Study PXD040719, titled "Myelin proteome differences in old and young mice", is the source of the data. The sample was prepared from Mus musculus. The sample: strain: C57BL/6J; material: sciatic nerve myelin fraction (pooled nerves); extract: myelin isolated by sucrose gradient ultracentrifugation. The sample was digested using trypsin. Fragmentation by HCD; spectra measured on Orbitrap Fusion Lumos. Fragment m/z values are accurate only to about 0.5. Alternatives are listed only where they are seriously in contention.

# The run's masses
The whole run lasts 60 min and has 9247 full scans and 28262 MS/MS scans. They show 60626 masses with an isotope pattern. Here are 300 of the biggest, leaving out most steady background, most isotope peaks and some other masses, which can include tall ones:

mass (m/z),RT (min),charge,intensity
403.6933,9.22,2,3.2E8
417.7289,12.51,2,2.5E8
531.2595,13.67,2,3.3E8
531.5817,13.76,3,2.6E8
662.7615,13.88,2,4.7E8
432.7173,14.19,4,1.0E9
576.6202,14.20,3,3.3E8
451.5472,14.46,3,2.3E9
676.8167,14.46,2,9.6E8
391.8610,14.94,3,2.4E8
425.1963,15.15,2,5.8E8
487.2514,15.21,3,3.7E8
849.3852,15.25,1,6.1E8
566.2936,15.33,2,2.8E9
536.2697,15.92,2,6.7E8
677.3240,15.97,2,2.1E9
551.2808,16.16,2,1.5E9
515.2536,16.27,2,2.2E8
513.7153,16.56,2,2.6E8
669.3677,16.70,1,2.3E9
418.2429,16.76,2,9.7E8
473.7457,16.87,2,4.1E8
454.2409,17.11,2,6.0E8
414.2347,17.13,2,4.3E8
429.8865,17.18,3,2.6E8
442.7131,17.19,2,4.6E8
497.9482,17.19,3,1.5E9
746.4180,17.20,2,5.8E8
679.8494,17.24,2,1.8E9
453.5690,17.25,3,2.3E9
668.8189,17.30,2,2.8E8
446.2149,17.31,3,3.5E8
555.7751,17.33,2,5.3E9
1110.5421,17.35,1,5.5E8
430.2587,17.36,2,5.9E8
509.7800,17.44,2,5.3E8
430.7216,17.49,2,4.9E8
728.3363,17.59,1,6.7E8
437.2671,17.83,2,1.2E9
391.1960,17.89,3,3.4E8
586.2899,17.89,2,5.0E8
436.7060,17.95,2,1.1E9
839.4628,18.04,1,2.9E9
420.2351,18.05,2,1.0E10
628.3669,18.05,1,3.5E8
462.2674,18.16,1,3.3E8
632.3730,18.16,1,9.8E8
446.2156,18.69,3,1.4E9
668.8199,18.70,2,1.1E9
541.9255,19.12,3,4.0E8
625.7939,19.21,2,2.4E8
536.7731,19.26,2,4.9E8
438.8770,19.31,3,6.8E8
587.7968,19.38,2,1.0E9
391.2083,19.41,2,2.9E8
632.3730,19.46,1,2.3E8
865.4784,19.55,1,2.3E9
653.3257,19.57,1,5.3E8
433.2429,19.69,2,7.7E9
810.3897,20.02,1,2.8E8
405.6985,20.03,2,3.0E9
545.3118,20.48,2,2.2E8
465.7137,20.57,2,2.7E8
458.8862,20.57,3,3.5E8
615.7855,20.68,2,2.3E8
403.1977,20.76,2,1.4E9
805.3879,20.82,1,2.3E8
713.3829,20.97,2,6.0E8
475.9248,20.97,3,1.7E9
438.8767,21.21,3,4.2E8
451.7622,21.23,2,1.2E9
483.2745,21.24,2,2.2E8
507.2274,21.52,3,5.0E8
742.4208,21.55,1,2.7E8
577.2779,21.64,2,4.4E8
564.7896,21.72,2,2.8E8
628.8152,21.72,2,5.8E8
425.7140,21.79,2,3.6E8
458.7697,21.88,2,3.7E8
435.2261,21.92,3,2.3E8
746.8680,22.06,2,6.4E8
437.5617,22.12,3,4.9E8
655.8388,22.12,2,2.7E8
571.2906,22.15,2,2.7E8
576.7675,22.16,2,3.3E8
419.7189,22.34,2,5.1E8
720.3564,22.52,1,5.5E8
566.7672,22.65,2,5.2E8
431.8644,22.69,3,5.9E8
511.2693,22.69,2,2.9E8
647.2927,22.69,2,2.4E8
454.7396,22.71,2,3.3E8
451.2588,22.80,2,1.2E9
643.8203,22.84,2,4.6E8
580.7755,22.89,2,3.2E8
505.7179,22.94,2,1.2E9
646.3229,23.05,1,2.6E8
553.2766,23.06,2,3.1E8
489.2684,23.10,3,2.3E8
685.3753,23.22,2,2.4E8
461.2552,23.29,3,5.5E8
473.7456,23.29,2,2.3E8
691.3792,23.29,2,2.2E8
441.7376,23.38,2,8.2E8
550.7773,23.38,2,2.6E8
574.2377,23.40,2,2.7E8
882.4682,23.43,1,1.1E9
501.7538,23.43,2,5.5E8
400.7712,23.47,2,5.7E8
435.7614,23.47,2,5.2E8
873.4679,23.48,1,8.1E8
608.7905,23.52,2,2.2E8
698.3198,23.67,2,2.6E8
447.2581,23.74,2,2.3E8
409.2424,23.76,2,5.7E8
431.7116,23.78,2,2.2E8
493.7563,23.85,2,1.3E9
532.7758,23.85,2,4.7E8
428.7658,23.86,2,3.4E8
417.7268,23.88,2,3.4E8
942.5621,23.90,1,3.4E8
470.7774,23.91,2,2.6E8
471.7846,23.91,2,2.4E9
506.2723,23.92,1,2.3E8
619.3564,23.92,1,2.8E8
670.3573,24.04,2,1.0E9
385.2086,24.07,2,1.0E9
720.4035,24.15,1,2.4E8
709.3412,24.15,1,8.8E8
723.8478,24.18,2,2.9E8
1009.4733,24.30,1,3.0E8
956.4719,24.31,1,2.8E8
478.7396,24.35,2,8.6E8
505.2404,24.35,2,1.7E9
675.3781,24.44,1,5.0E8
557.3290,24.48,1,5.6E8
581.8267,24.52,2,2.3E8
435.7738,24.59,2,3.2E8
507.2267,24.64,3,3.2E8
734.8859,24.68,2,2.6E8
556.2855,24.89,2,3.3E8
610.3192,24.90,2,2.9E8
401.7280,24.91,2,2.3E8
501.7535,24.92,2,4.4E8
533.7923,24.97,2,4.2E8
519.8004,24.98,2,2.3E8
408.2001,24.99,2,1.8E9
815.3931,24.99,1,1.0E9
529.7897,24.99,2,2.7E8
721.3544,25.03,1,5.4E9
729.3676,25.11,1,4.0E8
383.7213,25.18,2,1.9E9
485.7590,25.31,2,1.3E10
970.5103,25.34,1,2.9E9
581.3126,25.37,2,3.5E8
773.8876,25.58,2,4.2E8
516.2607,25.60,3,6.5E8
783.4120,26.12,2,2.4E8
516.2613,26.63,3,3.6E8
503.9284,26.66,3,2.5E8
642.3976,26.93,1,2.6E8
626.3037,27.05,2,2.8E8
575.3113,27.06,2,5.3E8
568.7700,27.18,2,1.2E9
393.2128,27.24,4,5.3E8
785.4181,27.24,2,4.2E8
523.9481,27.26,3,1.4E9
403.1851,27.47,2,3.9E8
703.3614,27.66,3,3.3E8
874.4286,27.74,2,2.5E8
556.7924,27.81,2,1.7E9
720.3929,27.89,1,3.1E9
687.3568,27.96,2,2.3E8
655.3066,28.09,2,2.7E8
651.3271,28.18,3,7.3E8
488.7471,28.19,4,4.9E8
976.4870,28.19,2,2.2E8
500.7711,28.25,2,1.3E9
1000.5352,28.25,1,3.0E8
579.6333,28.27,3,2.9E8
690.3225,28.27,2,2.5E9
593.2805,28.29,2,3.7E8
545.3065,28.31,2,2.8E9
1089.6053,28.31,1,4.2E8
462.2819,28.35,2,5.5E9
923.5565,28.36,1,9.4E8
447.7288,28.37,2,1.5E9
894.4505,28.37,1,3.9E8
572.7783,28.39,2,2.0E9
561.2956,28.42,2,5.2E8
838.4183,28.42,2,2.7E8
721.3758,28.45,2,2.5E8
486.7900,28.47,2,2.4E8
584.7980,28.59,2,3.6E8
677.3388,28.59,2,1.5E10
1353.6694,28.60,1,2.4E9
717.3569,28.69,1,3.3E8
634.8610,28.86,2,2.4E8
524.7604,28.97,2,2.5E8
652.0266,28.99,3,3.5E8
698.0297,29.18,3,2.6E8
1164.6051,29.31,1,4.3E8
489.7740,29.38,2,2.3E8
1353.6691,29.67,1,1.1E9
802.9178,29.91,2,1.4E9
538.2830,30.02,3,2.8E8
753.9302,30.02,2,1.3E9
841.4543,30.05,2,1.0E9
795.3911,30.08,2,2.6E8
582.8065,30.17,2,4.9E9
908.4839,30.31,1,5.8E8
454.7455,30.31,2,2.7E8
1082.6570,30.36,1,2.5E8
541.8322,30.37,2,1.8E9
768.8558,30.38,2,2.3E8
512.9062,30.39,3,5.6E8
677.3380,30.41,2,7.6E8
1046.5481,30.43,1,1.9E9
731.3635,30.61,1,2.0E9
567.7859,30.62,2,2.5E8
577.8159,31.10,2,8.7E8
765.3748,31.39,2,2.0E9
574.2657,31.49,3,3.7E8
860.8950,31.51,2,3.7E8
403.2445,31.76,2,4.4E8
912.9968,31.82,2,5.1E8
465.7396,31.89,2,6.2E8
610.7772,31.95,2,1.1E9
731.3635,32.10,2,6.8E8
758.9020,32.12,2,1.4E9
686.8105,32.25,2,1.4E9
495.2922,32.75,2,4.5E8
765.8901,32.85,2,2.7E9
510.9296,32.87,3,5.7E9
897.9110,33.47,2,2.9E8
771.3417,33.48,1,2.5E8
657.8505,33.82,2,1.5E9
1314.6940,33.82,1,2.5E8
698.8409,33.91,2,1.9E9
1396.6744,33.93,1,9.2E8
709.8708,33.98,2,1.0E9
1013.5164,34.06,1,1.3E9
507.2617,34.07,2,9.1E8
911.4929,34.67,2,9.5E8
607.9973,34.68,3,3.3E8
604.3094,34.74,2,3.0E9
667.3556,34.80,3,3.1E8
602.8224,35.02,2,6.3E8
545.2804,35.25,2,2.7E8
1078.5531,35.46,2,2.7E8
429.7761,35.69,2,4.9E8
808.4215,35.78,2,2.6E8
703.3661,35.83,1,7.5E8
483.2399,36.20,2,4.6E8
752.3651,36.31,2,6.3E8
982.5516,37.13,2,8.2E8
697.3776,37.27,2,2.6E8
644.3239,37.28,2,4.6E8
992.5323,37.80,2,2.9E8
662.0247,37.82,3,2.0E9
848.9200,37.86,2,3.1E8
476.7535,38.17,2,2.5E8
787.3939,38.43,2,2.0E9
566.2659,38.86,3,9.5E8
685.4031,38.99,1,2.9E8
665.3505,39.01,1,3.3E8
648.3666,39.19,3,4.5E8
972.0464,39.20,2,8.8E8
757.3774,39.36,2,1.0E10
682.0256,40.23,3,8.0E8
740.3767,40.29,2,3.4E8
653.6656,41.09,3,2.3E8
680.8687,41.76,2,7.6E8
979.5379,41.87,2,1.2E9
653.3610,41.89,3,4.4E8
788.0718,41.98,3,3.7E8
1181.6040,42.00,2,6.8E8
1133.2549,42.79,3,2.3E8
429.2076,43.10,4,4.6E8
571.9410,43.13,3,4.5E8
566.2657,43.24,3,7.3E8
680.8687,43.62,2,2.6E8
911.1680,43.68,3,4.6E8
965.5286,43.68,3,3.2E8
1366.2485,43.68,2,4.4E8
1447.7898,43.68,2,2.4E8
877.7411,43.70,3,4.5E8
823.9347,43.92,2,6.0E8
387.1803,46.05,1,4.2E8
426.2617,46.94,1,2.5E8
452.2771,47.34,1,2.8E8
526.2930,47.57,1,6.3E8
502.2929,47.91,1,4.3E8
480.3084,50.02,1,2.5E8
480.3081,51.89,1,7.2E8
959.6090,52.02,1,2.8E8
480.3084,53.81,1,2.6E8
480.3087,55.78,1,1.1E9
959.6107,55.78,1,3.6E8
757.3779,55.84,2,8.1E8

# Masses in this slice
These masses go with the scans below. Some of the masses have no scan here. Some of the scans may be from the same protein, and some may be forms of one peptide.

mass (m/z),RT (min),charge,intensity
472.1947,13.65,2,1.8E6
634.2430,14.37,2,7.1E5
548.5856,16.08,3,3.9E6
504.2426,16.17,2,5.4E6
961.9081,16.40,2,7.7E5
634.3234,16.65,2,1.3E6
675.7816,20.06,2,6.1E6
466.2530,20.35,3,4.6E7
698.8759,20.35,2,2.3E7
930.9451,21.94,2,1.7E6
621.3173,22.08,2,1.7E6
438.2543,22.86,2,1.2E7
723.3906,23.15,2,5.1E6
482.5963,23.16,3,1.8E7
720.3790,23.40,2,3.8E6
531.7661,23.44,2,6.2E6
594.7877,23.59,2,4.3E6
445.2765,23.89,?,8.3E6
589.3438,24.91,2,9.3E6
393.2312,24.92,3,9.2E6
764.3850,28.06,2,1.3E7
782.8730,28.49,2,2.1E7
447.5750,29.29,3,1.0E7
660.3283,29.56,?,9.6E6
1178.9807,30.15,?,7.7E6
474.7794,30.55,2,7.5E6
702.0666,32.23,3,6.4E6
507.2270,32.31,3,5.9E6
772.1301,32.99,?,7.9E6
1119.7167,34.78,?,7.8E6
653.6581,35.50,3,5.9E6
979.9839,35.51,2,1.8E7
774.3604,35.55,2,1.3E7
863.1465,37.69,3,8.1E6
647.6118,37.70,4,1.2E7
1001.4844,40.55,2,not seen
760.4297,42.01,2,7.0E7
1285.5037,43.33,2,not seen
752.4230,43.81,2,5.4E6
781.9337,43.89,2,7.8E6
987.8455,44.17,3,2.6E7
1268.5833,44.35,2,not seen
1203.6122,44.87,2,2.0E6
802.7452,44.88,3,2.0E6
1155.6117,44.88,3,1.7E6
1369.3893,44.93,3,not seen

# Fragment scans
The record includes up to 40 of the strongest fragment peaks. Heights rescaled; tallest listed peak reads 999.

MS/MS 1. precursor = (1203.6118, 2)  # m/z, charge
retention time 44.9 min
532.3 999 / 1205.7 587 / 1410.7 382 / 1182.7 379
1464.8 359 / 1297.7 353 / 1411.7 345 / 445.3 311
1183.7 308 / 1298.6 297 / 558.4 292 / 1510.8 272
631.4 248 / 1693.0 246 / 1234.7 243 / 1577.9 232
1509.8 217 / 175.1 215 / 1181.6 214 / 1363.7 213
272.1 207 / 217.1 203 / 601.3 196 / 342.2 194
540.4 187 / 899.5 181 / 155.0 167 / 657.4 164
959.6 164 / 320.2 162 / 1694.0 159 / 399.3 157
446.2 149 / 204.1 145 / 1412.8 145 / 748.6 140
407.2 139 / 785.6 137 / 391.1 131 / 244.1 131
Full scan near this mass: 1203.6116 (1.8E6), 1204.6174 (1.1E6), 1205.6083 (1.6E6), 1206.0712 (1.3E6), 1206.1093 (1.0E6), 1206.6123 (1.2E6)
Ion assignments: 175.1 y1 +R | 407.2 y3 +CE | 748.6 y6 +LID | 1181.6 y10 | 217.1 b2 +SE | 445.3 b4 +VE | 558.4 b5 +L | 657.4 b6 +V | 785.6 b7 +Q | 540.4 b5-H2O | 1363.7 b13-H2O
Proposed peptide: SEVELVQLVIDGVNYLIDCER [0.90]

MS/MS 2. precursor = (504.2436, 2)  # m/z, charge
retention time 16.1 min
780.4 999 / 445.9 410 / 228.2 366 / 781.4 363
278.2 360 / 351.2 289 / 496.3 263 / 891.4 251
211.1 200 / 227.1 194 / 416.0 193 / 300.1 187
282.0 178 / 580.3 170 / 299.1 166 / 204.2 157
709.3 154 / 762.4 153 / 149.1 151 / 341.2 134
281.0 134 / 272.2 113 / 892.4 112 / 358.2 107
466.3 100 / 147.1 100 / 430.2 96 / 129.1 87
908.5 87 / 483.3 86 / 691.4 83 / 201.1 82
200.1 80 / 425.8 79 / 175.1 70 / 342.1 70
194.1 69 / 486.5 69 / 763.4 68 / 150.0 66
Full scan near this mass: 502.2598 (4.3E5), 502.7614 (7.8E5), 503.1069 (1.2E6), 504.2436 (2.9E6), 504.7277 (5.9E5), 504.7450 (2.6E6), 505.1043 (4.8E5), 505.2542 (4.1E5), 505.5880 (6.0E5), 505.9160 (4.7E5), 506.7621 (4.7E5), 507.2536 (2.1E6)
Ion assignments: 147.1 y1 +K | 204.2 y2 +G | 351.2 y3 +F | 466.3 y4 +D | 580.3 y5 +N | 709.3 y6 +E | 780.4 y7 +A | 908.5 y8 +Q | 228.2 b2 +VQ | 299.1 b3 +A | 129.1 y1-H2O | 762.4 y7-H2O | 891.4 y8-NH3 | 445.9 y8-H2O^2 | 211.1 b2-NH3 | 200.1 a2 | 781.4 y7 iso1 | 892.4 y8-NH3 iso1
Proposed peptide: VQAENDFGK [0.99]

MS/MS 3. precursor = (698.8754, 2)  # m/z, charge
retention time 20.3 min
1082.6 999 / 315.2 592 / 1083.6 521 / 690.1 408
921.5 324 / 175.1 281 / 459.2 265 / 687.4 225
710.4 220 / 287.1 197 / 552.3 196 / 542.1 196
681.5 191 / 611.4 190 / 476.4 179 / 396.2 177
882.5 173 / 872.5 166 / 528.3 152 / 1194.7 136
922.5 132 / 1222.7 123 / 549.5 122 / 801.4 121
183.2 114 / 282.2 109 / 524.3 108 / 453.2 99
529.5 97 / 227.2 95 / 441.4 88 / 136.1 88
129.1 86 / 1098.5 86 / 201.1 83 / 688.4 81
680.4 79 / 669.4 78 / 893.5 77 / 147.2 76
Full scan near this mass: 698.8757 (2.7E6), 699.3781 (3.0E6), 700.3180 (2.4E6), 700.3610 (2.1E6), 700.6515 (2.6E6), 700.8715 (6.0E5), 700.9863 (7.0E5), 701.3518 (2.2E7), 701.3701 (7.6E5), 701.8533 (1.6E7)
Ion assignments: 175.1 y1 +R | 476.4 y4 +PGF | 687.4 y6 +PN | 801.4 y7 +N | 872.5 y8 +A | 1082.6 y10 +PI | 542.1 y10^2 | 315.2 b3 +ASR | 710.4 b7 | 921.5 b9 +PN | 1222.7 b12 +PGF | 459.2 y4-NH3 | 669.4 y6-H2O | 287.1 a3 | 893.5 a9 | 1194.7 a12 | 690.1 p-H2O^2 | 688.4 y6 iso1 | 922.5 b9 iso1 | 1083.6 y10 iso1
Proposed peptide: ASRPIANPNPGFR [0.99]

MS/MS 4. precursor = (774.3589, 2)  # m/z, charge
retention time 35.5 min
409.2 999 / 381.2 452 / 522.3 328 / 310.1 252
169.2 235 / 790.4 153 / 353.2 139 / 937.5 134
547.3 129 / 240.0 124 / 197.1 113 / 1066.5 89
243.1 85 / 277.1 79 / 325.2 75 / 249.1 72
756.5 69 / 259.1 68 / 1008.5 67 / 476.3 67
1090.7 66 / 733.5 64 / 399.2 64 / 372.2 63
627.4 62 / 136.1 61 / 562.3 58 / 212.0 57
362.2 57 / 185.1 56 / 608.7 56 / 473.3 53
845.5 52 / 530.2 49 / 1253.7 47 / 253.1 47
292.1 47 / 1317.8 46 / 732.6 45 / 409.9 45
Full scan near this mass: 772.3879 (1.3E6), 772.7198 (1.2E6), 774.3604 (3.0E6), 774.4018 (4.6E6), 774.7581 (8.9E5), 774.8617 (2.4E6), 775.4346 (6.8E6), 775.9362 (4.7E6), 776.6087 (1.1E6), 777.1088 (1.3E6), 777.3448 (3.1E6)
Ion assignments: 362.2 y3 +SQK | 476.3 y4 +N | 547.3 y5 +A | 733.5 y6 +W | 790.4 y7 +G | 937.5 y8 +F | 1066.5 y9 +E | 240.0 b2 +[Gln->pyro-Glu]-QQ | 353.2 b3 +L | 530.2 y5-NH3 | 212.0 a2 | 325.2 a3
Proposed peptide: [Gln->pyro-Glu]-QQLEEFGWANSQK [0.99]

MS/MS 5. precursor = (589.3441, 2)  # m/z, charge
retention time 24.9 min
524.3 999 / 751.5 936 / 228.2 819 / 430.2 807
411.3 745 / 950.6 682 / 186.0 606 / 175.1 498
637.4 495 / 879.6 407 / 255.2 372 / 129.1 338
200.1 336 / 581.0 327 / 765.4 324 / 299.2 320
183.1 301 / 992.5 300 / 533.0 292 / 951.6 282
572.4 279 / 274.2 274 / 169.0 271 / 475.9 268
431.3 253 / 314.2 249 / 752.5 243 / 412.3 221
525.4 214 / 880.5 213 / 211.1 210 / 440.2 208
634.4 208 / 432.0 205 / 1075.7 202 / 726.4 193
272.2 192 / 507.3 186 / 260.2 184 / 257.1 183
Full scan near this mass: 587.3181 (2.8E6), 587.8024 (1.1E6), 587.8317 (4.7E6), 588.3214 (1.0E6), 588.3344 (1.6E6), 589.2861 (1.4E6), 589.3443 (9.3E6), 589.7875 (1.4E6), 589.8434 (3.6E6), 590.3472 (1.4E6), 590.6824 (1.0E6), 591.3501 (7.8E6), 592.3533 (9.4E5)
Ion assignments: 175.1 y1 +R | 274.2 y2 +V | 411.3 y3 +H | 524.3 y4 +I | 637.4 y5 +I | 751.5 y6 +N | 879.6 y7 +Q | 440.2 y7^2 | 950.6 y8 +A | 475.9 y8^2 | 533.0 y9^2 +N | 228.2 b2 +LN | 299.2 b3 +A | 257.1 y2-NH3 | 507.3 y4-NH3 | 211.1 b2-NH3 | 200.1 a2 | 412.3 y3 iso1 | 525.4 y4 iso1 | 752.5 y6 iso1 | 880.5 y7 iso1 | 951.6 y8 iso1
Proposed peptide: LNAQNIIHVR [0.99]

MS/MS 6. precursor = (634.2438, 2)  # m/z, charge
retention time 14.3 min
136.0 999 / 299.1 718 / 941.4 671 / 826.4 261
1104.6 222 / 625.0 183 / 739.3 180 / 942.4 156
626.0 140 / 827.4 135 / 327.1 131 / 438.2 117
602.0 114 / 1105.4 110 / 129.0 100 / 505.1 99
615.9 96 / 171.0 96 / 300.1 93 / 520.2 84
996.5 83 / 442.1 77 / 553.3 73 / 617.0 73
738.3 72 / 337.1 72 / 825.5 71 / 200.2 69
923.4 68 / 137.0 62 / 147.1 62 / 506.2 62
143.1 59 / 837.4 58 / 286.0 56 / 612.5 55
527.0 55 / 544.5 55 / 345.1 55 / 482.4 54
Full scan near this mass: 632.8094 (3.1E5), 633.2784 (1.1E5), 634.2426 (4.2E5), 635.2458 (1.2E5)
Ion assignments: 147.1 y1 +K | 337.1 y3 +SC | 438.2 y4 +T | 553.3 y5 +D | 739.3 y7 +GE | 826.4 y8 +S | 941.4 y9 +D | 1104.6 y10 +Y | 327.1 b2 +YY | 442.1 b3 +D | 129.0 y1-H2O | 923.4 y9-H2O | 299.1 a2 | 827.4 y8 iso1 | 942.4 y9 iso1 | 1105.4 y10 iso1
Proposed peptide: YYDSGEDTSCK [0.99]

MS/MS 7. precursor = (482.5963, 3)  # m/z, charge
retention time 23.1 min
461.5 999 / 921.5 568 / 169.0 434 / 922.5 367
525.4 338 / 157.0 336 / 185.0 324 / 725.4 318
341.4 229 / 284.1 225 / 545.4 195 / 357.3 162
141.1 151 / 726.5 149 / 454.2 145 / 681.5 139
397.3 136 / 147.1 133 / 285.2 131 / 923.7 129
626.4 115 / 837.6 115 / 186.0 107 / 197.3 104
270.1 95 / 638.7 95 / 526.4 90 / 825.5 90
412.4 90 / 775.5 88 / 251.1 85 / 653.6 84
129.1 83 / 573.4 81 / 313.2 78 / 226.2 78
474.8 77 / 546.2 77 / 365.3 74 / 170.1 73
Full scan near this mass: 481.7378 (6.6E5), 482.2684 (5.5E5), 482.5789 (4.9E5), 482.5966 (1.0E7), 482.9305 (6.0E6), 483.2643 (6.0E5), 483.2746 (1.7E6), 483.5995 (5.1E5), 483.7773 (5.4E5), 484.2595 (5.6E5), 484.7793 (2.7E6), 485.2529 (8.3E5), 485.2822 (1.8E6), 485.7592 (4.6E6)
Ion assignments: 147.1 y1 +K | 284.1 y2 +H | 397.3 y3 +I | 626.4 y5 +ND | 725.4 y6 +V | 921.5 y8 +PV | 461.5 y8^2 | 545.4 y10^2 +PA | 185.0 b2 +LA | 357.3 b4 +GD | 454.2 b5 +P | 129.1 y1-H2O | 157.0 a2 | 525.4 b6 or b11^2 | 726.5 y6 iso1 | 922.5 y8 iso1
Proposed peptide: LAGDPAPVVNDIHK [0.99]

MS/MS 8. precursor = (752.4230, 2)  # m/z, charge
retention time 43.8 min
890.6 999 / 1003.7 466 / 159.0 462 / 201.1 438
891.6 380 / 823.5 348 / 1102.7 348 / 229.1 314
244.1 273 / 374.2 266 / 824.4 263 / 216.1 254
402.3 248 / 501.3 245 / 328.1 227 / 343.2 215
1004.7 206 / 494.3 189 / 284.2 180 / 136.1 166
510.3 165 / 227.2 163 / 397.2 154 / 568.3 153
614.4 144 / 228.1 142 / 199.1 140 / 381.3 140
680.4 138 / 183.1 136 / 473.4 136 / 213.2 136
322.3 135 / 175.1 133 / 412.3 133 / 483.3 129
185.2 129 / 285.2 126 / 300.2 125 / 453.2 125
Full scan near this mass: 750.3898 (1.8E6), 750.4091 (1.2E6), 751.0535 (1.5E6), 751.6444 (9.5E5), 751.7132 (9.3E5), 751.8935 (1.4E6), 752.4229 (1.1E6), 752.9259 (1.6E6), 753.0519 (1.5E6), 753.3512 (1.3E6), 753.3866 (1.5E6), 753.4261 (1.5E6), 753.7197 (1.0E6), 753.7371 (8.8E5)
Ion assignments: 397.2 y3 +FCK | 510.3 y4 +L | 680.4 y6 +GL | 890.6 y8 +PI | 1003.7 y9 +I | 1102.7 y10 +V | 216.1 b3 +SAG | 402.3 b4 +W | 501.3 b5 +V | 614.4 b6 +I | 483.3 b5-H2O | 374.2 a4 | 891.6 y8 iso1 | 1004.7 y9 iso1
Proposed peptide: SAGWVIPIGLLFCK [0.99]

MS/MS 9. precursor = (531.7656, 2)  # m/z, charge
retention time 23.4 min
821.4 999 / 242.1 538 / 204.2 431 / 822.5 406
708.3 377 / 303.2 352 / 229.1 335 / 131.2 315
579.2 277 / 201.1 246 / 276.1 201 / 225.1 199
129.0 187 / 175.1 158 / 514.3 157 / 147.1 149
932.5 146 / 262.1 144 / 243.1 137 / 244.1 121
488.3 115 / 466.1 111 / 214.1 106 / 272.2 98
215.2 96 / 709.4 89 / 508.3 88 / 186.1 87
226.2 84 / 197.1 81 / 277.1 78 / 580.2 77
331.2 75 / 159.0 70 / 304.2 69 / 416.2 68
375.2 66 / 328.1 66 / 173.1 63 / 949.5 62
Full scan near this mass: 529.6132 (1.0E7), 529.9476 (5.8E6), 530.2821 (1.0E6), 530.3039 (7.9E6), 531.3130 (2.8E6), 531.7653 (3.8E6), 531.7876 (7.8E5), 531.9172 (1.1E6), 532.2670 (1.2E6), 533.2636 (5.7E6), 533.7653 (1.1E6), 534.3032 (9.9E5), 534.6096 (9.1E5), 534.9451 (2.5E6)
Ion assignments: 175.1 y1 +R | 276.1 y2 +T | 508.3 y4 +CE | 579.2 y5 +A | 708.3 y6 +E | 821.4 y7 +L | 949.5 y8 +Q | 242.1 b2 +LQ | 932.5 y8-NH3 | 225.1 b2-NH3 | 214.1 a2 | 580.2 y5 iso1 | 709.4 y6 iso1 | 822.5 y7 iso1
Proposed peptide: LQLEACETR [0.99]

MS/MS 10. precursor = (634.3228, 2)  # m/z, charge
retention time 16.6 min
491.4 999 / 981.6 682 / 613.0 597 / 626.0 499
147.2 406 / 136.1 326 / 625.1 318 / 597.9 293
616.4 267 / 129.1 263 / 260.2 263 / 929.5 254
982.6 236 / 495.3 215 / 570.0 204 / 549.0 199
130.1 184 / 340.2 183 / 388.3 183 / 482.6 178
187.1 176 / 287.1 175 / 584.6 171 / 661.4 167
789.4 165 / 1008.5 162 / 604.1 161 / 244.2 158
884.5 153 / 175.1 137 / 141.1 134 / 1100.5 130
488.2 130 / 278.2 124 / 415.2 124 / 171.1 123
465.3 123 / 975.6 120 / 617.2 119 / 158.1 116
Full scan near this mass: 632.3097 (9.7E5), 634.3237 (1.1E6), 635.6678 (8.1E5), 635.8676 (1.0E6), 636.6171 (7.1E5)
Ion assignments: 147.2 y1 +K | 260.2 y2 +L | 884.5 y7 | 981.6 y8 +P | 491.4 y8^2 | 584.6 y10^2 +GE | 158.1 b2 +[Carbamyl]-GG | 287.1 b3 +E | 1008.5 b9 | 129.1 y1-H2O | 625.1 p-H2O^2 | 982.6 y8 iso1
Proposed peptide: [Carbamyl]-GGEPNQRPELK [0.80]; or other [0.20]

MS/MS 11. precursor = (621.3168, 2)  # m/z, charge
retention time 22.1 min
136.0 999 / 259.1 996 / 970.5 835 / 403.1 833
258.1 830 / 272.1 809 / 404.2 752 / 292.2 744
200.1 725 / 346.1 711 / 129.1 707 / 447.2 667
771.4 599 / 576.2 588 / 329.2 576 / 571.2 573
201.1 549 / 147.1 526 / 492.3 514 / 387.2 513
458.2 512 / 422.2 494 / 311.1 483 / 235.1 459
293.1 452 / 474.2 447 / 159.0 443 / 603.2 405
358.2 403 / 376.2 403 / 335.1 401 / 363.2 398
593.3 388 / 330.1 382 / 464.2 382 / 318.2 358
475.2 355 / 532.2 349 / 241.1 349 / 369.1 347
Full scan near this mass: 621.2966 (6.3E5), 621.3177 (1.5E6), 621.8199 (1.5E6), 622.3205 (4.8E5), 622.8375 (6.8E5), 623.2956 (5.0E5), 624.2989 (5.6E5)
Ion assignments: 147.1 y1 +K | 771.4 y6 | 970.5 y8 +AQ | 272.1 b3 +TGL | 129.1 y1-H2O
Proposed peptide: TGLAQAEHWTK [0.90]

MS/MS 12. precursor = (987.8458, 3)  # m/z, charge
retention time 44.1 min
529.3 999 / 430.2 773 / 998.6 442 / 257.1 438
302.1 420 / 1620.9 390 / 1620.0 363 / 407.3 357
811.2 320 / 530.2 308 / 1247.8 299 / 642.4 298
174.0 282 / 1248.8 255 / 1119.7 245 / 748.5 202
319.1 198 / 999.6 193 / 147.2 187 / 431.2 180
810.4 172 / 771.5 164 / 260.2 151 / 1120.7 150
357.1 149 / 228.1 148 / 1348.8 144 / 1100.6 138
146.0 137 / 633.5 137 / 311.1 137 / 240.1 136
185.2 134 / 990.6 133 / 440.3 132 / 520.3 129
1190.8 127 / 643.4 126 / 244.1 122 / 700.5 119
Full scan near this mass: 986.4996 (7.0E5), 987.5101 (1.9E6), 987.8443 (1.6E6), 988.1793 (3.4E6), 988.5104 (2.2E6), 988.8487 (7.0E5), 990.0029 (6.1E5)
Ion assignments: 147.2 y1 +K | 260.2 y2 +L | 407.3 y3 +F | 520.3 y4 +I | 633.5 y5 +L | 748.5 y6 +D | 990.6 y8 +EI | 1119.7 y9 +E | 1190.8 y10 +A | 1247.8 y11 +G | 1348.8 y12 +T | 1620.0 y15 +PSS | 810.4 y15^2 | 1100.6 b9 | 1120.7 y9 iso1 | 1248.8 y11 iso1 | 1620.9 y15 iso1
Proposed peptide: [Carbamyl]-MQQVLENLTELPSSTGAEEIDLIFLK [0.70]; or other [0.30]

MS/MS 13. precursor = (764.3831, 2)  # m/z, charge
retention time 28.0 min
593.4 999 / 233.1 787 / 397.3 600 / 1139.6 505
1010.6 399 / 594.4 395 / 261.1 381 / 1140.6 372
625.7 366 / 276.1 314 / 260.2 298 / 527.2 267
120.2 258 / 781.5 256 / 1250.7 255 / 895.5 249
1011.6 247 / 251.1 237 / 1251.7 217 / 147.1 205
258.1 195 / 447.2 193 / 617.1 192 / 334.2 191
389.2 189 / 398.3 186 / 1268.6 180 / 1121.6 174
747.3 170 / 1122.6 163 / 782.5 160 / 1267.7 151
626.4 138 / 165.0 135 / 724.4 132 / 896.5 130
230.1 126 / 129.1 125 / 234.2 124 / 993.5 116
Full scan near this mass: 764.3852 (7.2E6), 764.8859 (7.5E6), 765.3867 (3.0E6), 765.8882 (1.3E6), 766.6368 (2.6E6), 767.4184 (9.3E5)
Ion assignments: 147.1 y1 +K | 260.2 y2 +L | 397.3 y3 +H | 593.4 y5 +PV | 724.4 y6 +M | 781.5 y7 +G | 895.5 y8 +N | 1010.6 y9 +D | 1139.6 y10 +E | 1267.7 y11 +Q | 261.1 b2 +LF | 389.2 b3 +Q | 747.3 b6 +EDN | 1268.6 b11 | 129.1 y1-H2O | 993.5 y9-NH3 | 1121.6 y10-H2O | 233.1 a2 | 1250.7 y11-NH3 or b11-H2O | 120.2 Imm-F | 398.3 y3 iso1 | 594.4 y5 iso1 | 782.5 y7 iso1 | 896.5 y8 iso1 | 1011.6 y9 iso1 | 1140.6 y10 iso1
Proposed peptide: LFQEDNGMPVHLK [0.99]

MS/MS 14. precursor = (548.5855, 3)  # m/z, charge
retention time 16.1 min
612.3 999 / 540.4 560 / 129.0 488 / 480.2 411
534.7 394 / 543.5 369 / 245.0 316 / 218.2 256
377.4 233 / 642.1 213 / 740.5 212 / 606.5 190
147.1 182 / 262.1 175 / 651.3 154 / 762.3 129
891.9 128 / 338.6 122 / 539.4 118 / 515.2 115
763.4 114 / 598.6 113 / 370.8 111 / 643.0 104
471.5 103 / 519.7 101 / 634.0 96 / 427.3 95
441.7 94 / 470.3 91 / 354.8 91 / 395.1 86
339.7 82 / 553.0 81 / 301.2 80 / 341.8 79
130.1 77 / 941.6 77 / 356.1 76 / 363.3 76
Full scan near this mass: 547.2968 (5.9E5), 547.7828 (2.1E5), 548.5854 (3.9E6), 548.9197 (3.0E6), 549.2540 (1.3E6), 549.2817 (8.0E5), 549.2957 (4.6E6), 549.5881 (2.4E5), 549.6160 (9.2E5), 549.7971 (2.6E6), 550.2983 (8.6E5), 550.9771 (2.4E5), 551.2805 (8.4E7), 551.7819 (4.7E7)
Ion assignments: 147.1 y1 +K | 262.1 y2 +D | 606.5 y6 | 762.3 y8 +GV | 515.2 y10^2 +HE | 543.5 y11^2 +G | 651.3 y13^2 +QS | 480.2 y14^3 +H | 377.4 b6^2 | 441.7 b7^2 +E | 470.3 b8^2 +G | 519.7 b9^2 +V | 129.0 y1-H2O | 245.0 y2-NH3 | 740.5 b14-H2O^2
Proposed peptide: [Carbamyl]-YHQSGHEGVSSAVDK [0.45]; or other [0.55]

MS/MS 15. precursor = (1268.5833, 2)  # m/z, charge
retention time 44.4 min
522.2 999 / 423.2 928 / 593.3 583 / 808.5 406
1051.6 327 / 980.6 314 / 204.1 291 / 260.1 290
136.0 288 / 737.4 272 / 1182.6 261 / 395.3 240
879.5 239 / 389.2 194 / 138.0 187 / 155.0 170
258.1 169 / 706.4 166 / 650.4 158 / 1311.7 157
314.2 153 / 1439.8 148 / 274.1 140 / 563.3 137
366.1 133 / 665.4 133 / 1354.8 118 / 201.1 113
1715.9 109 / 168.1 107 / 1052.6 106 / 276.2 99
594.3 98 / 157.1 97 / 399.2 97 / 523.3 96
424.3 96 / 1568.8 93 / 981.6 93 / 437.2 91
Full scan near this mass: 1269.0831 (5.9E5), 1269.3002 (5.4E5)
Ion assignments: 276.2 y2 +EK | 389.2 y3 +L | 563.3 y5 +SS | 650.4 y6 +S | 737.4 y7 +S | 808.5 y8 +A | 879.5 y9 +A | 980.6 y10 +T | 1051.6 y11 +A | 1182.6 y12 +M | 1311.7 y13 +E | 1439.8 y14 +Q | 1568.8 y15 +E | 1715.9 y16 +F | 157.1 b1 +[Carbamyl]-L | 260.1 b2 +C | 423.2 b3 +Y | 522.2 b4 +V | 593.3 b5 +A | 706.4 b6 +L | 1354.8 b11 | 258.1 y2-H2O | 395.3 a3 | 136.0 Imm-Y | 424.3 b3 iso1 | 523.3 b4 iso1 | 594.3 b5 iso1 | 981.6 y10 iso1 | 1052.6 y11 iso1
Proposed peptide: [Carbamyl]-LCYVALDFEQEMATAASSSSLEK [0.90]

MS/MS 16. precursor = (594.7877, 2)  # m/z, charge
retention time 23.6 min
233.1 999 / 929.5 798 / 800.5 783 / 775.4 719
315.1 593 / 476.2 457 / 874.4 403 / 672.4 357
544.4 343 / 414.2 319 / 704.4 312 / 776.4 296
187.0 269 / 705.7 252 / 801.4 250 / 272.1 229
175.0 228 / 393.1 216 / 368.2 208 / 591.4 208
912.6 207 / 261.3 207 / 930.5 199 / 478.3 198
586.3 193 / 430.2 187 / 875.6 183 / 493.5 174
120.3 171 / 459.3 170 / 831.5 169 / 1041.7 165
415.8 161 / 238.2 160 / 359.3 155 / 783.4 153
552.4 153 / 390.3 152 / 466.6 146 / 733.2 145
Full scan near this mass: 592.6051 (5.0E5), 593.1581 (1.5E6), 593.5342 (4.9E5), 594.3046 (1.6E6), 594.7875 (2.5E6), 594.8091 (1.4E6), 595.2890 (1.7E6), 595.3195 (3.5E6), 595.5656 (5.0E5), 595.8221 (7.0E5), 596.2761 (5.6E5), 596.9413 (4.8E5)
Ion assignments: 175.0 y1 +R | 272.1 y2 +P | 476.2 y4 +CT | 591.4 y5 +D | 704.4 y6 +L | 775.4 y7 +A | 874.4 y8 +V | 187.0 b2 +GE | 315.1 b3 +Q | 414.2 b4 +V | 776.4 y7 iso1 | 875.6 y8 iso1
Proposed peptide: GEQVALDCTPR [0.99]

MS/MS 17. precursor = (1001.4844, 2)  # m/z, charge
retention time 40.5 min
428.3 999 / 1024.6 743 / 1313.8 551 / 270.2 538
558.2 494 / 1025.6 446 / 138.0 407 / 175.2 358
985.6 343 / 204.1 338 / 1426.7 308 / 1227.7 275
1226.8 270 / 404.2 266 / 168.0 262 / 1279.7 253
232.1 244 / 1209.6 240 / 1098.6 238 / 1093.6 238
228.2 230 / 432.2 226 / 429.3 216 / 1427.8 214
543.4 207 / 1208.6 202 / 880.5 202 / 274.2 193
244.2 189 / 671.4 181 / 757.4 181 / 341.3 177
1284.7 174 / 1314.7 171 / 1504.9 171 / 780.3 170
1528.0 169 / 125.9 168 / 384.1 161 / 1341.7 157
Ion assignments: 175.2 y1 +R | 232.1 y2 +G | 428.3 y4 +PV | 543.4 y5 +D | 985.6 y9 | 1098.6 y10 +I | 1226.8 y11 +Q | 1313.8 y12 +S | 1426.7 y13 +L | 1528.0 y14 +T | 404.2 b4 | 1208.6 y11-H2O | 1209.6 y11-NH3 | 558.2 b6-H2O | 671.4 b7-H2O | 429.3 y4 iso1 | 1314.7 y12 iso1 | 1427.8 y13 iso1
Proposed peptide: [Carbamyl]-ACADATLSQITNNIDPVGR [0.65]; or other [0.35]

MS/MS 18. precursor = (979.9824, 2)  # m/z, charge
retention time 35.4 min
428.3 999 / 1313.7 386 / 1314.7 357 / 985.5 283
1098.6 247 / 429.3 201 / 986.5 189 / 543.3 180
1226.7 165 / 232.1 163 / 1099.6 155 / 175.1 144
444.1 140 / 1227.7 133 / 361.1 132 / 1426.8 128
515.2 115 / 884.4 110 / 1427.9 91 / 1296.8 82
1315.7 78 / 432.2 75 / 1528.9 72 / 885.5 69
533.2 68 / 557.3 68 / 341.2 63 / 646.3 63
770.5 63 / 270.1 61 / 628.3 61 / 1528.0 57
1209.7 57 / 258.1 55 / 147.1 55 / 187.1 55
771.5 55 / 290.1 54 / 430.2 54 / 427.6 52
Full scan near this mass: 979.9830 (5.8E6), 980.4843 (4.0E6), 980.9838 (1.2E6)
Ion assignments: 232.1 y2 +GR | 428.3 y4 +PV | 543.3 y5 +D | 770.5 y7 +NI | 884.4 y8 +N | 985.5 y9 +T | 1098.6 y10 +I | 1226.7 y11 +Q | 1313.7 y12 +S | 1426.8 y13 +L | 1528.0 y14 +T | 361.1 b4 | 432.2 b5 +A | 533.2 b6 +T | 646.3 b7 +L | 1209.7 y11-NH3 | 1296.8 y12-NH3 | 515.2 b6-H2O | 628.3 b7-H2O | 147.1 a2 | 175.1 b2 or y1 | 429.3 y4 iso1 | 885.5 y8 iso1 | 986.5 y9 iso1 | 1099.6 y10 iso1 | 1227.7 y11 iso1 | 1314.7 y12 iso1 | 1427.9 y13 iso1
Proposed peptide: ACADATLSQITNNIDPVGR [0.99]

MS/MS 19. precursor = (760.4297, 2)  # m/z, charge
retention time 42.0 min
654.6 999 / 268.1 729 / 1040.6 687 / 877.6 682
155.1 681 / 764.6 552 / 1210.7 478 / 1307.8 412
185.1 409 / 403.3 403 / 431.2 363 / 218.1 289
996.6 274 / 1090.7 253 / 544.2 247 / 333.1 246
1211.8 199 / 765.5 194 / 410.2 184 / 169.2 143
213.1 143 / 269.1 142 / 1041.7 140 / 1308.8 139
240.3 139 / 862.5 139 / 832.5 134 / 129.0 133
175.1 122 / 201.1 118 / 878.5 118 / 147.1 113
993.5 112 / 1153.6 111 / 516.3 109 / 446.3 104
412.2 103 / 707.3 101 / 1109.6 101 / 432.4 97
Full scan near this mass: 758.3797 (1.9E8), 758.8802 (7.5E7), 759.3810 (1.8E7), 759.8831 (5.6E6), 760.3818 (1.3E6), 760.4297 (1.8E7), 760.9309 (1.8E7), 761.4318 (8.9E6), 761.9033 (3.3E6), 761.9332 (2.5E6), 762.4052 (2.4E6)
Ion assignments: 147.1 y1 +K | 218.1 y2 +A | 333.1 y3 +D | 446.3 y4 +I | 707.3 y6 +NF | 764.6 y7 +G | 877.6 y8 +L | 1040.6 y9 +Y | 1153.6 y10 +L | 1210.7 y11 +G | 1307.8 y12 +P | 654.6 y12^2 | 213.1 b2 +VL | 201.1 y2-NH3 | 185.1 a2 | 765.5 y7 iso1 | 878.5 y8 iso1 | 1041.7 y9 iso1 | 1211.8 y11 iso1 | 1308.8 y12 iso1
Proposed peptide: VLPGLYLGNFIDAK [0.99]

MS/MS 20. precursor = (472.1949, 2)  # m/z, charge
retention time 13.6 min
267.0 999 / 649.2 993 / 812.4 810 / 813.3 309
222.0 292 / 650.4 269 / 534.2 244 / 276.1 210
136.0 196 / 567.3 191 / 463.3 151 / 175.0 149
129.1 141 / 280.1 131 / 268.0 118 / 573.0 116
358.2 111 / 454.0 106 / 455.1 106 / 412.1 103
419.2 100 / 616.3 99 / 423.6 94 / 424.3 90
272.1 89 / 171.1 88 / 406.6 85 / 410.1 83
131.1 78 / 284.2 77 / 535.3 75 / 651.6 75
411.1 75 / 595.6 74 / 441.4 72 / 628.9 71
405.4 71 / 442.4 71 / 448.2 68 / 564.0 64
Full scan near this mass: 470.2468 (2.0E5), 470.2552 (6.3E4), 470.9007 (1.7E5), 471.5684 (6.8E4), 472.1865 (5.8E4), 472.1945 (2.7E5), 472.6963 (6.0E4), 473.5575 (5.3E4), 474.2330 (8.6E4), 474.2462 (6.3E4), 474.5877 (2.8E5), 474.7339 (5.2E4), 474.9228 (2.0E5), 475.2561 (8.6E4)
Ion assignments: 175.0 y1 +R | 276.1 y2 +T | 405.4 y3 +E | 534.2 y4 +E | 649.2 y5 +D | 812.4 y6 +Y | 406.6 y6^2 | 410.1 b3 +MYD | 267.0 a2 | 463.3 p-H2O^2 | 136.0 Imm-Y | 535.3 y4 iso1 | 650.4 y5 iso1 | 813.3 y6 iso1
Proposed peptide: MYDEETR [0.99]

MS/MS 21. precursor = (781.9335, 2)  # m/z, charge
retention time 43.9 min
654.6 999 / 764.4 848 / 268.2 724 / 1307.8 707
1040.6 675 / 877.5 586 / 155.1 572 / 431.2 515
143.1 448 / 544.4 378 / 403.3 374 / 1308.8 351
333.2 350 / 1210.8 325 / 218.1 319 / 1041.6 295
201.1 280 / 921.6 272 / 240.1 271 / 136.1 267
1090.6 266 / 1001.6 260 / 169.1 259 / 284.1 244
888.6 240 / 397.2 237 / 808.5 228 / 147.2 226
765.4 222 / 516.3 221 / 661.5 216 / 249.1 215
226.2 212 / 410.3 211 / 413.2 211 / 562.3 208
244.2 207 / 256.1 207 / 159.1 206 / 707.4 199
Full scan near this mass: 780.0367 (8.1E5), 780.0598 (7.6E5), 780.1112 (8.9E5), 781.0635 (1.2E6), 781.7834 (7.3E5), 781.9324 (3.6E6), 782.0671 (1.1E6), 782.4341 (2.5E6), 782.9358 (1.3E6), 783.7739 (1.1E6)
Compared with scan 19, this peptide measures about 43.01 Da heavier. Recurring here: that scan's y3, y6, y7, y8, y9, y11, y12 and y12^2. Moved by the same mass: scan 19's b2 to 256.1.
Ion assignments: 147.2 y1 +K | 218.1 y2 +A | 333.2 y3 +D | 707.4 y6 +NFI | 764.4 y7 +G | 877.5 y8 +L | 1040.6 y9 +Y | 1210.8 y11 +GL | 1307.8 y12 +P | 654.6 y12^2 | 143.1 b1 +[Carbamyl]-V | 256.1 b2 +L | 410.3 b4 +PG | 201.1 y2-NH3 | 136.1 Imm-Y | 765.4 y7 iso1 | 1041.6 y9 iso1 | 1308.8 y12 iso1
Proposed peptide: [Carbamyl]-VLPGLYLGNFIDAK [0.85]; or other [0.15]

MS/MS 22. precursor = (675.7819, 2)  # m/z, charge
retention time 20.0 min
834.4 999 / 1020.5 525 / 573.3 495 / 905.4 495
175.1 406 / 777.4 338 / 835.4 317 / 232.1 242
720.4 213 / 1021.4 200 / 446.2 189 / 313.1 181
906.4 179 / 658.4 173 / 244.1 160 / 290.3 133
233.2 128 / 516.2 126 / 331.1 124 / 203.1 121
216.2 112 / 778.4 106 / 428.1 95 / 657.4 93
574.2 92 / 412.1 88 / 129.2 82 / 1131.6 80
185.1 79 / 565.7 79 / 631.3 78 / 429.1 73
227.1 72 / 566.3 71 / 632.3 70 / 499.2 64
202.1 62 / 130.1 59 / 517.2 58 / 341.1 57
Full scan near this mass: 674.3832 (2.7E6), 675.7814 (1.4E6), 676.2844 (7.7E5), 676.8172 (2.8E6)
Ion assignments: 290.3 y2 +DR | 516.2 y4 +PE | 573.3 y5 +G | 720.4 y6 +F | 777.4 y7 +G | 834.4 y8 +G | 905.4 y9 +A | 1020.5 y10 +D | 203.1 b2 +DS | 331.1 b3 +Q | 446.2 b4 +D | 574.2 b6 +AG | 631.3 b7 +G | 778.4 b8 +F | 1131.6 y11-NH3 | 185.1 b2-H2O | 313.1 b3-H2O | 428.1 b4-H2O | 499.2 b5-H2O | 175.1 a2 or y1 | 906.4 y9 iso1 | 1021.4 y10 iso1
Proposed peptide: DSQDAGGFGPEDR [0.99]

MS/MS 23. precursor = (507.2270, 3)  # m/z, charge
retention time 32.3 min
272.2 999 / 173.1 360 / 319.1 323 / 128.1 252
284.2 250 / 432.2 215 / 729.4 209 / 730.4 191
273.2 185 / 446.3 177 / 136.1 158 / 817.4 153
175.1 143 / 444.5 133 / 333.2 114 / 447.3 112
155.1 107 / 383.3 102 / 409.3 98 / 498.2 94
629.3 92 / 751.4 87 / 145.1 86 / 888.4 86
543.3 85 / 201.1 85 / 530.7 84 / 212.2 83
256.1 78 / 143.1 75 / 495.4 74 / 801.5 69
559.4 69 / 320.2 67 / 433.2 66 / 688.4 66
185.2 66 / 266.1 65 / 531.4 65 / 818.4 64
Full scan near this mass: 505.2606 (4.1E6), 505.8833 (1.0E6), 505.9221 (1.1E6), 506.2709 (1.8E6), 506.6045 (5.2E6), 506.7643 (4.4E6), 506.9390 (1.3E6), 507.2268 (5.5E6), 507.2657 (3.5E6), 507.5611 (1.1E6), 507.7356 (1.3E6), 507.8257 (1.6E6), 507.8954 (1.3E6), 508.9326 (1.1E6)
Ion assignments: 175.1 y1 +R | 272.2 y2 +P | 801.5 y8 | 888.4 y9 +S | 495.4 y10^2 +T | 531.4 b5 | 266.1 b5^2
Proposed peptide: QEEGSTSQEGGGTPR [0.65]; or other [0.35]

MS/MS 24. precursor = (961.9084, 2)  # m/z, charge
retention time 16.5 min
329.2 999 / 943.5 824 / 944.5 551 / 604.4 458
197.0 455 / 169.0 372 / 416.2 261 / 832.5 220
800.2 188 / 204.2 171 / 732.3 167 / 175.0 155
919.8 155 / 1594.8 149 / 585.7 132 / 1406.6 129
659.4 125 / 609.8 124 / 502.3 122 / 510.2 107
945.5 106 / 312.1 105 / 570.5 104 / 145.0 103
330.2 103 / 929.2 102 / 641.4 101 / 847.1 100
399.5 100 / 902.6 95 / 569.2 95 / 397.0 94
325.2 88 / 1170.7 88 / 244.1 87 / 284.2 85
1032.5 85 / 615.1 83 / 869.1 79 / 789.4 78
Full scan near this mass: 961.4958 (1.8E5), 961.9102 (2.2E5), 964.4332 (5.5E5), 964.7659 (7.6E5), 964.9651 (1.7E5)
Ion assignments: 329.2 y3 +PVN | 416.2 y4 +S | 244.1 b2 +DK | 502.3 b4 +EE | 732.3 b6 +TE | 789.4 b7 +G | 1032.5 b9 +NE | 1406.6 b13 | 1594.8 b15 +TS | 312.1 y3-NH3
Proposed peptide: DKEETEGNESSEATSPVN [0.90]

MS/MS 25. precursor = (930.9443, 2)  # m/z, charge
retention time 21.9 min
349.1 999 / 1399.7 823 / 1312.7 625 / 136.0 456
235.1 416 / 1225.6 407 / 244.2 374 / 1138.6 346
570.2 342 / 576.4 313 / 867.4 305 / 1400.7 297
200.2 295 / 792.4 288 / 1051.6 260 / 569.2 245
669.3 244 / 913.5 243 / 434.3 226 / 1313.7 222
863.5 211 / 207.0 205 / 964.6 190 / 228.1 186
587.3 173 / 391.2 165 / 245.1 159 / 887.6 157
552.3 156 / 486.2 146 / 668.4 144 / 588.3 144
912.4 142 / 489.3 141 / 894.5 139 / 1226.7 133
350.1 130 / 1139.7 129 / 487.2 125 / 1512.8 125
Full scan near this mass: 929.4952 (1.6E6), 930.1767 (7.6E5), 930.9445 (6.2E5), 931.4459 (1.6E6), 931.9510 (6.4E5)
Ion assignments: 489.3 y4 | 576.4 y5 +S | 863.5 y8 +ASE | 964.6 y9 +T | 1051.6 y10 +S | 1138.6 y11 +S | 570.2 y11^2 | 1225.6 y12 +S | 1312.7 y13 +S | 1399.7 y14 +S | 1512.8 y15 +L | 235.1 b2 +YA | 349.1 b3 +N | 207.0 a2 | 434.3 a4 | 792.4 y7 or b8-H2O | 350.1 b3 iso1 | 1139.7 y11 iso1 | 1226.7 y12 iso1 | 1313.7 y13 iso1 | 1400.7 y14 iso1
Proposed peptide: YANLSSSSSTASESQLTK [0.99]

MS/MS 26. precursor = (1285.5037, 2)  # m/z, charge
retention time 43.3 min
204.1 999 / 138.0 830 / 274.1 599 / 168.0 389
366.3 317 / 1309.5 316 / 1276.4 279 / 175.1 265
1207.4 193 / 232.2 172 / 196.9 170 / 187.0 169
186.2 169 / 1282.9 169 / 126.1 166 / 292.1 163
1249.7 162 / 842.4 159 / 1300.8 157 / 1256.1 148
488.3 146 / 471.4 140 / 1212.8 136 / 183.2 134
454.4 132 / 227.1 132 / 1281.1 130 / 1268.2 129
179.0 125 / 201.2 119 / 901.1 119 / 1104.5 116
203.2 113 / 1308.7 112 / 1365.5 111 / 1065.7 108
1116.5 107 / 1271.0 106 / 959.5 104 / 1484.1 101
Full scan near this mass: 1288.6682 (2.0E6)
Ion assignments: nothing assigned
Proposed peptide: unassigned

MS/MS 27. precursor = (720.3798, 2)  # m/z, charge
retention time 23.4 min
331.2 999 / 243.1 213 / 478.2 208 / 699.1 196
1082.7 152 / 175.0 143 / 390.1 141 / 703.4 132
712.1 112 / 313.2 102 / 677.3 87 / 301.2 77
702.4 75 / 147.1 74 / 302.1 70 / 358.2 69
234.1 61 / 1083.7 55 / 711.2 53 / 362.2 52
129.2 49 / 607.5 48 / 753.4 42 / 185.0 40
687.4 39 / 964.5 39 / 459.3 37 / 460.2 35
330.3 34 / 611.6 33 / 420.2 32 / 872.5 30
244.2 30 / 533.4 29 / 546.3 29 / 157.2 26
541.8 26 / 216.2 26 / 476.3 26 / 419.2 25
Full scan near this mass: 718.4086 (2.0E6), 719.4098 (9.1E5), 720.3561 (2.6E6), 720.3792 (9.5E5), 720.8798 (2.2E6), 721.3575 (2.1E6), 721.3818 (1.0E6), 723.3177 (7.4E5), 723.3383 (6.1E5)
Ion assignments: 175.0 y1 +R | 476.3 y4 +PGF | 687.4 y6 +PN | 872.5 y8 +AN | 1082.7 y10 +PI | 541.8 y10^2 | 358.2 b3 +[Carbamyl]-ASR | 753.4 b7 | 964.5 b9 +PN | 157.2 y1-H2O | 362.2 y3-NH3 | 459.3 y4-NH3 | 330.3 a3 | 712.1 p-NH3^2 | 1083.7 y10 iso1
Proposed peptide: [Carbamyl]-ASRPIANPNPGFR [0.35]; or other [0.65]

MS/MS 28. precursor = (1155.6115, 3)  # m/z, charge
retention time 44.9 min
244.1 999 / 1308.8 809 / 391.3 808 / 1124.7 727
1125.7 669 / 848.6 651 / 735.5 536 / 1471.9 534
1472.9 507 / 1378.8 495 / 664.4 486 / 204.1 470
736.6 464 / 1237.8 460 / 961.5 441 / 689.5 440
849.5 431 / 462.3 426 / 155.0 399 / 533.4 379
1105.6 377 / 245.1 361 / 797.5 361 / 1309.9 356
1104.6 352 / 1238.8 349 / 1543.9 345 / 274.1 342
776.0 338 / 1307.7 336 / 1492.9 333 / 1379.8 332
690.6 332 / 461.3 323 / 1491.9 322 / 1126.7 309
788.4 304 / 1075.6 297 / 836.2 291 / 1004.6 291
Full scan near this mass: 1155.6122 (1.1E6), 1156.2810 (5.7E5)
Ion assignments: 244.1 y2 +PK | 391.3 y3 +F | 462.3 y4 +A | 533.4 y5 +A | 664.4 y6 +M | 735.5 y7 +A | 848.6 y8 +L | 961.5 y9 +L | 1124.7 y10 +Y | 1237.8 y11 +I | 1308.8 y12 +A | 1471.9 y13 +Y | 1004.6 b10 | 1075.6 b11 +A | 1307.7 b13 +TM | 1378.8 b14 +A | 1491.9 b15 +L | 1104.6 b23-H2O^2 | 849.5 y8 iso1 | 1238.8 y11 iso1 | 1309.9 y12 iso1 | 1379.8 b14 iso1 | 1472.9 y13 iso1
Proposed peptide: GGASDALLYRATMALTLGGTAYAIYLLAMAAFPK picked at isotope +2 [0.99]

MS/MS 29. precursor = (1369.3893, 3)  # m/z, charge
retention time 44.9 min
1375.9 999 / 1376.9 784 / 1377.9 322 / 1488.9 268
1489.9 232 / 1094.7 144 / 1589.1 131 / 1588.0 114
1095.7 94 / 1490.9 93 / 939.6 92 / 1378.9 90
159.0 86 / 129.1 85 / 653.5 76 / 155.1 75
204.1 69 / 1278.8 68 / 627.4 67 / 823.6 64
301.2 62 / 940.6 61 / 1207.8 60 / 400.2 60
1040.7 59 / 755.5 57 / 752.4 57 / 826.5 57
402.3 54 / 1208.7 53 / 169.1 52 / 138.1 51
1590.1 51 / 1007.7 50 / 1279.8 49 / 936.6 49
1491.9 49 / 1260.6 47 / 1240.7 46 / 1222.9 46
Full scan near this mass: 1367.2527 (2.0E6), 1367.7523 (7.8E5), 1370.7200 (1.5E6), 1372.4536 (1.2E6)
Ion assignments: 653.5 y5 | 752.4 y6 +V | 823.6 y7 +A | 936.6 y8 +L | 1007.7 y9 +A | 1094.7 y10 +S | 1207.8 y11 +I | 1278.8 y12 +A | 1375.9 y13 +P | 1488.9 y14 +I | 1588.0 y15 +V | 826.5 b8 | 939.6 b9 +I | 1040.7 b10 +T | 1240.7 b12 +TV | 1222.9 b12-H2O | 159.0 Imm-W | 940.6 b9 iso1 | 1095.7 y10 iso1 | 1208.7 y11 iso1 | 1279.8 y12 iso1 | 1376.9 y13 iso1 | 1489.9 y14 iso1 | 1589.1 y15 iso1
Proposed peptide: IAKPSDTLITTVESNSSWWTNWVIPAISALAVALMYR picked at isotope +1 [0.90]

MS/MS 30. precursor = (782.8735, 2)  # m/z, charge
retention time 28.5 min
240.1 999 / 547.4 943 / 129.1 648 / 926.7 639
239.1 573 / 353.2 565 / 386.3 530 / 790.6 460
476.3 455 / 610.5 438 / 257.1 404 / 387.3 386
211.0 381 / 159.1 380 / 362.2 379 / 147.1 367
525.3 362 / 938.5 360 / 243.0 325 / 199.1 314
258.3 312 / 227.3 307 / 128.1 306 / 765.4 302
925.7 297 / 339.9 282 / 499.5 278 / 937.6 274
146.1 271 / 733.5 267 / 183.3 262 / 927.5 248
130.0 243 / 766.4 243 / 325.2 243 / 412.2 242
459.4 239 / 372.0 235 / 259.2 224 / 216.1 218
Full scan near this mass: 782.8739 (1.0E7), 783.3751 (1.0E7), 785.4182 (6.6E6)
Compared with scan 4, this peptide measures about 17.03 Da heavier. Shared peaks include scan 4's y3, y4, y5, y6, y7 and y8. Shifted by that mass: that scan's b2 to 257.1.
Ion assignments: 147.1 y1 +K | 362.2 y3 +SQ | 476.3 y4 +N | 547.4 y5 +A | 733.5 y6 +W | 790.6 y7 +G | 937.6 y8 +F | 257.1 b2 +QQ | 239.1 b2-H2O | 240.1 b2-NH3 | 353.2 b3-NH3 | 159.1 Imm-W
Proposed peptide: QQLEEFGWANSQK [0.99]

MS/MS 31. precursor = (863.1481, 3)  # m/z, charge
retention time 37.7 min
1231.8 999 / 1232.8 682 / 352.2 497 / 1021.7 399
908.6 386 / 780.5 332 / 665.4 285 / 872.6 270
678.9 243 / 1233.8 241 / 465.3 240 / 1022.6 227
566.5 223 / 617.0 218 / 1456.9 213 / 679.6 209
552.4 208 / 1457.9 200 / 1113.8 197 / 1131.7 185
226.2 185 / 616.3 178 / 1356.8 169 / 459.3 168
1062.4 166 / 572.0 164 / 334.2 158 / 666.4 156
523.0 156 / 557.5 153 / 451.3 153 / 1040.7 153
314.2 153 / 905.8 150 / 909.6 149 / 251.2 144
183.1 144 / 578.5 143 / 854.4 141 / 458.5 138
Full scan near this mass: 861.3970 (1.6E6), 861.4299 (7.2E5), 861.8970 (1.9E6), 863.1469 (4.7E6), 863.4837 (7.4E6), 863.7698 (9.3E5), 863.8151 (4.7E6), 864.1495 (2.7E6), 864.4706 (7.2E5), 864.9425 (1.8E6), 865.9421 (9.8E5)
Ion assignments: 451.3 y3 +YLR | 226.2 y3^2 | 552.4 y4 +T | 780.5 y6 +DI | 908.6 y7 +Q | 1021.7 y8 +L | 1231.8 y10 +PL | 1456.9 y12 +PQ | 905.8 y15^2 +HES | 1062.4 y18^2 +ISI | 352.2 b3 +ITH | 465.3 b4 +I | 578.5 b5 +I | 458.5 b8^2 +SIH | 1131.7 b10 +ES | 566.5 b10^2 | 1356.8 b12 +PQ | 678.9 b12^2 | 334.2 b3-H2O | 523.0 b9^2 or b14^3 | 665.4 y5 or b6 | 909.6 y7 iso1 | 1022.6 y8 iso1 | 1232.8 y10 iso1 | 1457.9 y12 iso1
Proposed peptide: ITHIISIHESPQPLLQDITYLR [0.99]

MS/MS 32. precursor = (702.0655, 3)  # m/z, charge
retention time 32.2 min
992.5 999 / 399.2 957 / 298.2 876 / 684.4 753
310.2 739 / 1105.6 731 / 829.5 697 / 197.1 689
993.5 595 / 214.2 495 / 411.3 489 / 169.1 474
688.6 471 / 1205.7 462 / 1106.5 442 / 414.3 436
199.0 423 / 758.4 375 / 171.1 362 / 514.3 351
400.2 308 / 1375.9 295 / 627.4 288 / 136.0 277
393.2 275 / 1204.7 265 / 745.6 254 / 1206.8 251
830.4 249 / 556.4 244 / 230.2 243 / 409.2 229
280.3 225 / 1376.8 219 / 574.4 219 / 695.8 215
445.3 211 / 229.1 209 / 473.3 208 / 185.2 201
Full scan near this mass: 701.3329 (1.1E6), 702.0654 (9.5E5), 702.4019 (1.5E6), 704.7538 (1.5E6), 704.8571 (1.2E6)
Ion assignments: nothing assigned
Proposed peptide: no confident match

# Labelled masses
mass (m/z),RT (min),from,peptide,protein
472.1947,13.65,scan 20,MYDEETR,"Krt81 (or a close relative), a contaminant"
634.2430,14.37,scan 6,YYDSGEDTSCK,Sbf2
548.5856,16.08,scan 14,[Carbamyl]-YHQSGHEGVSSAVDK (only a guess),"Cd151, if the peptide is right"
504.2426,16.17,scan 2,VQAENDFGK,Nfasc
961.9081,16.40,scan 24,DKEETEGNESSEATSPVN,Nfasc
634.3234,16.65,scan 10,[Carbamyl]-GGEPNQRPELK (uncertain),"Dag1, if the peptide is right"
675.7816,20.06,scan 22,DSQDAGGFGPEDR,Plec
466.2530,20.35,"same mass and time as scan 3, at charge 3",ASRPIANPNPGFR,Dusp15
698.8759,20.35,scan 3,ASRPIANPNPGFR,Dusp15
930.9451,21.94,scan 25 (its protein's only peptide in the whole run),YANLSSSSSTASESQLTK,Mlip (rests on one peptide)
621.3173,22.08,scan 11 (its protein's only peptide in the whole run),TGLAQAEHWTK,Plekha7 (rests on one peptide)
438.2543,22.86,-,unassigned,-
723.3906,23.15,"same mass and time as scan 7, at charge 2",LAGDPAPVVNDIHK,Dag1
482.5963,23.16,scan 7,LAGDPAPVVNDIHK,Dag1
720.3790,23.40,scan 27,[Carbamyl]-ASRPIANPNPGFR (only a guess),"Dusp15, if the peptide is right"
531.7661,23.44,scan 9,LQLEACETR,Plec
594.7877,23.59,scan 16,GEQVALDCTPR,Bcam
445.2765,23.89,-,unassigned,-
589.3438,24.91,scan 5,LNAQNIIHVR,Tspan15
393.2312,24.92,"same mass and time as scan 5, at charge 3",LNAQNIIHVR,Tspan15
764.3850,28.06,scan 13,LFQEDNGMPVHLK,Cox7a2
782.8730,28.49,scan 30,QQLEEFGWANSQK,Dusp15
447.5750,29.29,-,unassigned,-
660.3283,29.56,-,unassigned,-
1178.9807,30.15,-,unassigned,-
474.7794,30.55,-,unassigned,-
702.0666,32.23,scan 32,unassigned,-
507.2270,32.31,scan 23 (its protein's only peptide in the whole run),QEEGSTSQEGGGTPR (uncertain),"Nol12, if the peptide is right (rests on one peptide)"
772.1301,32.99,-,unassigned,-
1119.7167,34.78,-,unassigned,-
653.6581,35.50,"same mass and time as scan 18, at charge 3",ACADATLSQITNNIDPVGR,Gnb1
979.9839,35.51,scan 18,ACADATLSQITNNIDPVGR,Gnb1
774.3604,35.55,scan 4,[Gln->pyro-Glu]-QQLEEFGWANSQK,Dusp15
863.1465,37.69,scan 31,ITHIISIHESPQPLLQDITYLR,Dusp15
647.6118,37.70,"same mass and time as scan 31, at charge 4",ITHIISIHESPQPLLQDITYLR,Dusp15
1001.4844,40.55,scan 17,[Carbamyl]-ACADATLSQITNNIDPVGR (uncertain),"Gnb1, if the peptide is right"
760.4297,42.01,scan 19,VLPGLYLGNFIDAK,Dusp15
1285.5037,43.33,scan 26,unassigned,-
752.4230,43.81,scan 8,SAGWVIPIGLLFCK,Tf
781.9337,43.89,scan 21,[Carbamyl]-VLPGLYLGNFIDAK,Dusp15
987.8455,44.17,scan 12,[Carbamyl]-MQQVLENLTELPSSTGAEEIDLIFLK (uncertain),"Pals2, if the peptide is right"
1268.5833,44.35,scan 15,[Carbamyl]-LCYVALDFEQEMATAASSSSLEK,Actg1 (or a close relative)
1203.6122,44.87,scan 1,SEVELVQLVIDGVNYLIDCER,Ckmt1
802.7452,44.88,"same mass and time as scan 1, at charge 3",SEVELVQLVIDGVNYLIDCER,Ckmt1
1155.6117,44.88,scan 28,GGASDALLYRATMALTLGGTAYAIYLLAMAAFPK picked at isotope +2,Cox7a2
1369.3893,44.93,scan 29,IAKPSDTLITTVESNSSWWTNWVIPAISALAVALMYR picked at isotope +1,Cyb5a

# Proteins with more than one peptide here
- Scans 2 and 24: 2 peptides of Neurofascin (Nfasc, Q810U3). These scans cover residues 801-809 and 1217-1234 of its 1240 residues.
- Scans 3, 4, 19, 21, 30 and 31: 4 peptides of Dual specificity protein phosphatase 15 (Dusp15, Q8R4V2). These scans cover residues 8-21, 31-52 and 120-145 of its 235 residues. Scan 27 may belong here too.
- Scans 9 and 22: 2 peptides of Plectin (Plec, Q9QXS1). These scans cover residues 1084-1096 and 1139-1147 of its 4691 residues.
- Scans 13 and 28: 2 peptides of Cytochrome c oxidase subunit 7A2, mitochondrial (Cox7a2, P48771). These scans cover residues 34-80 of its 83 residues.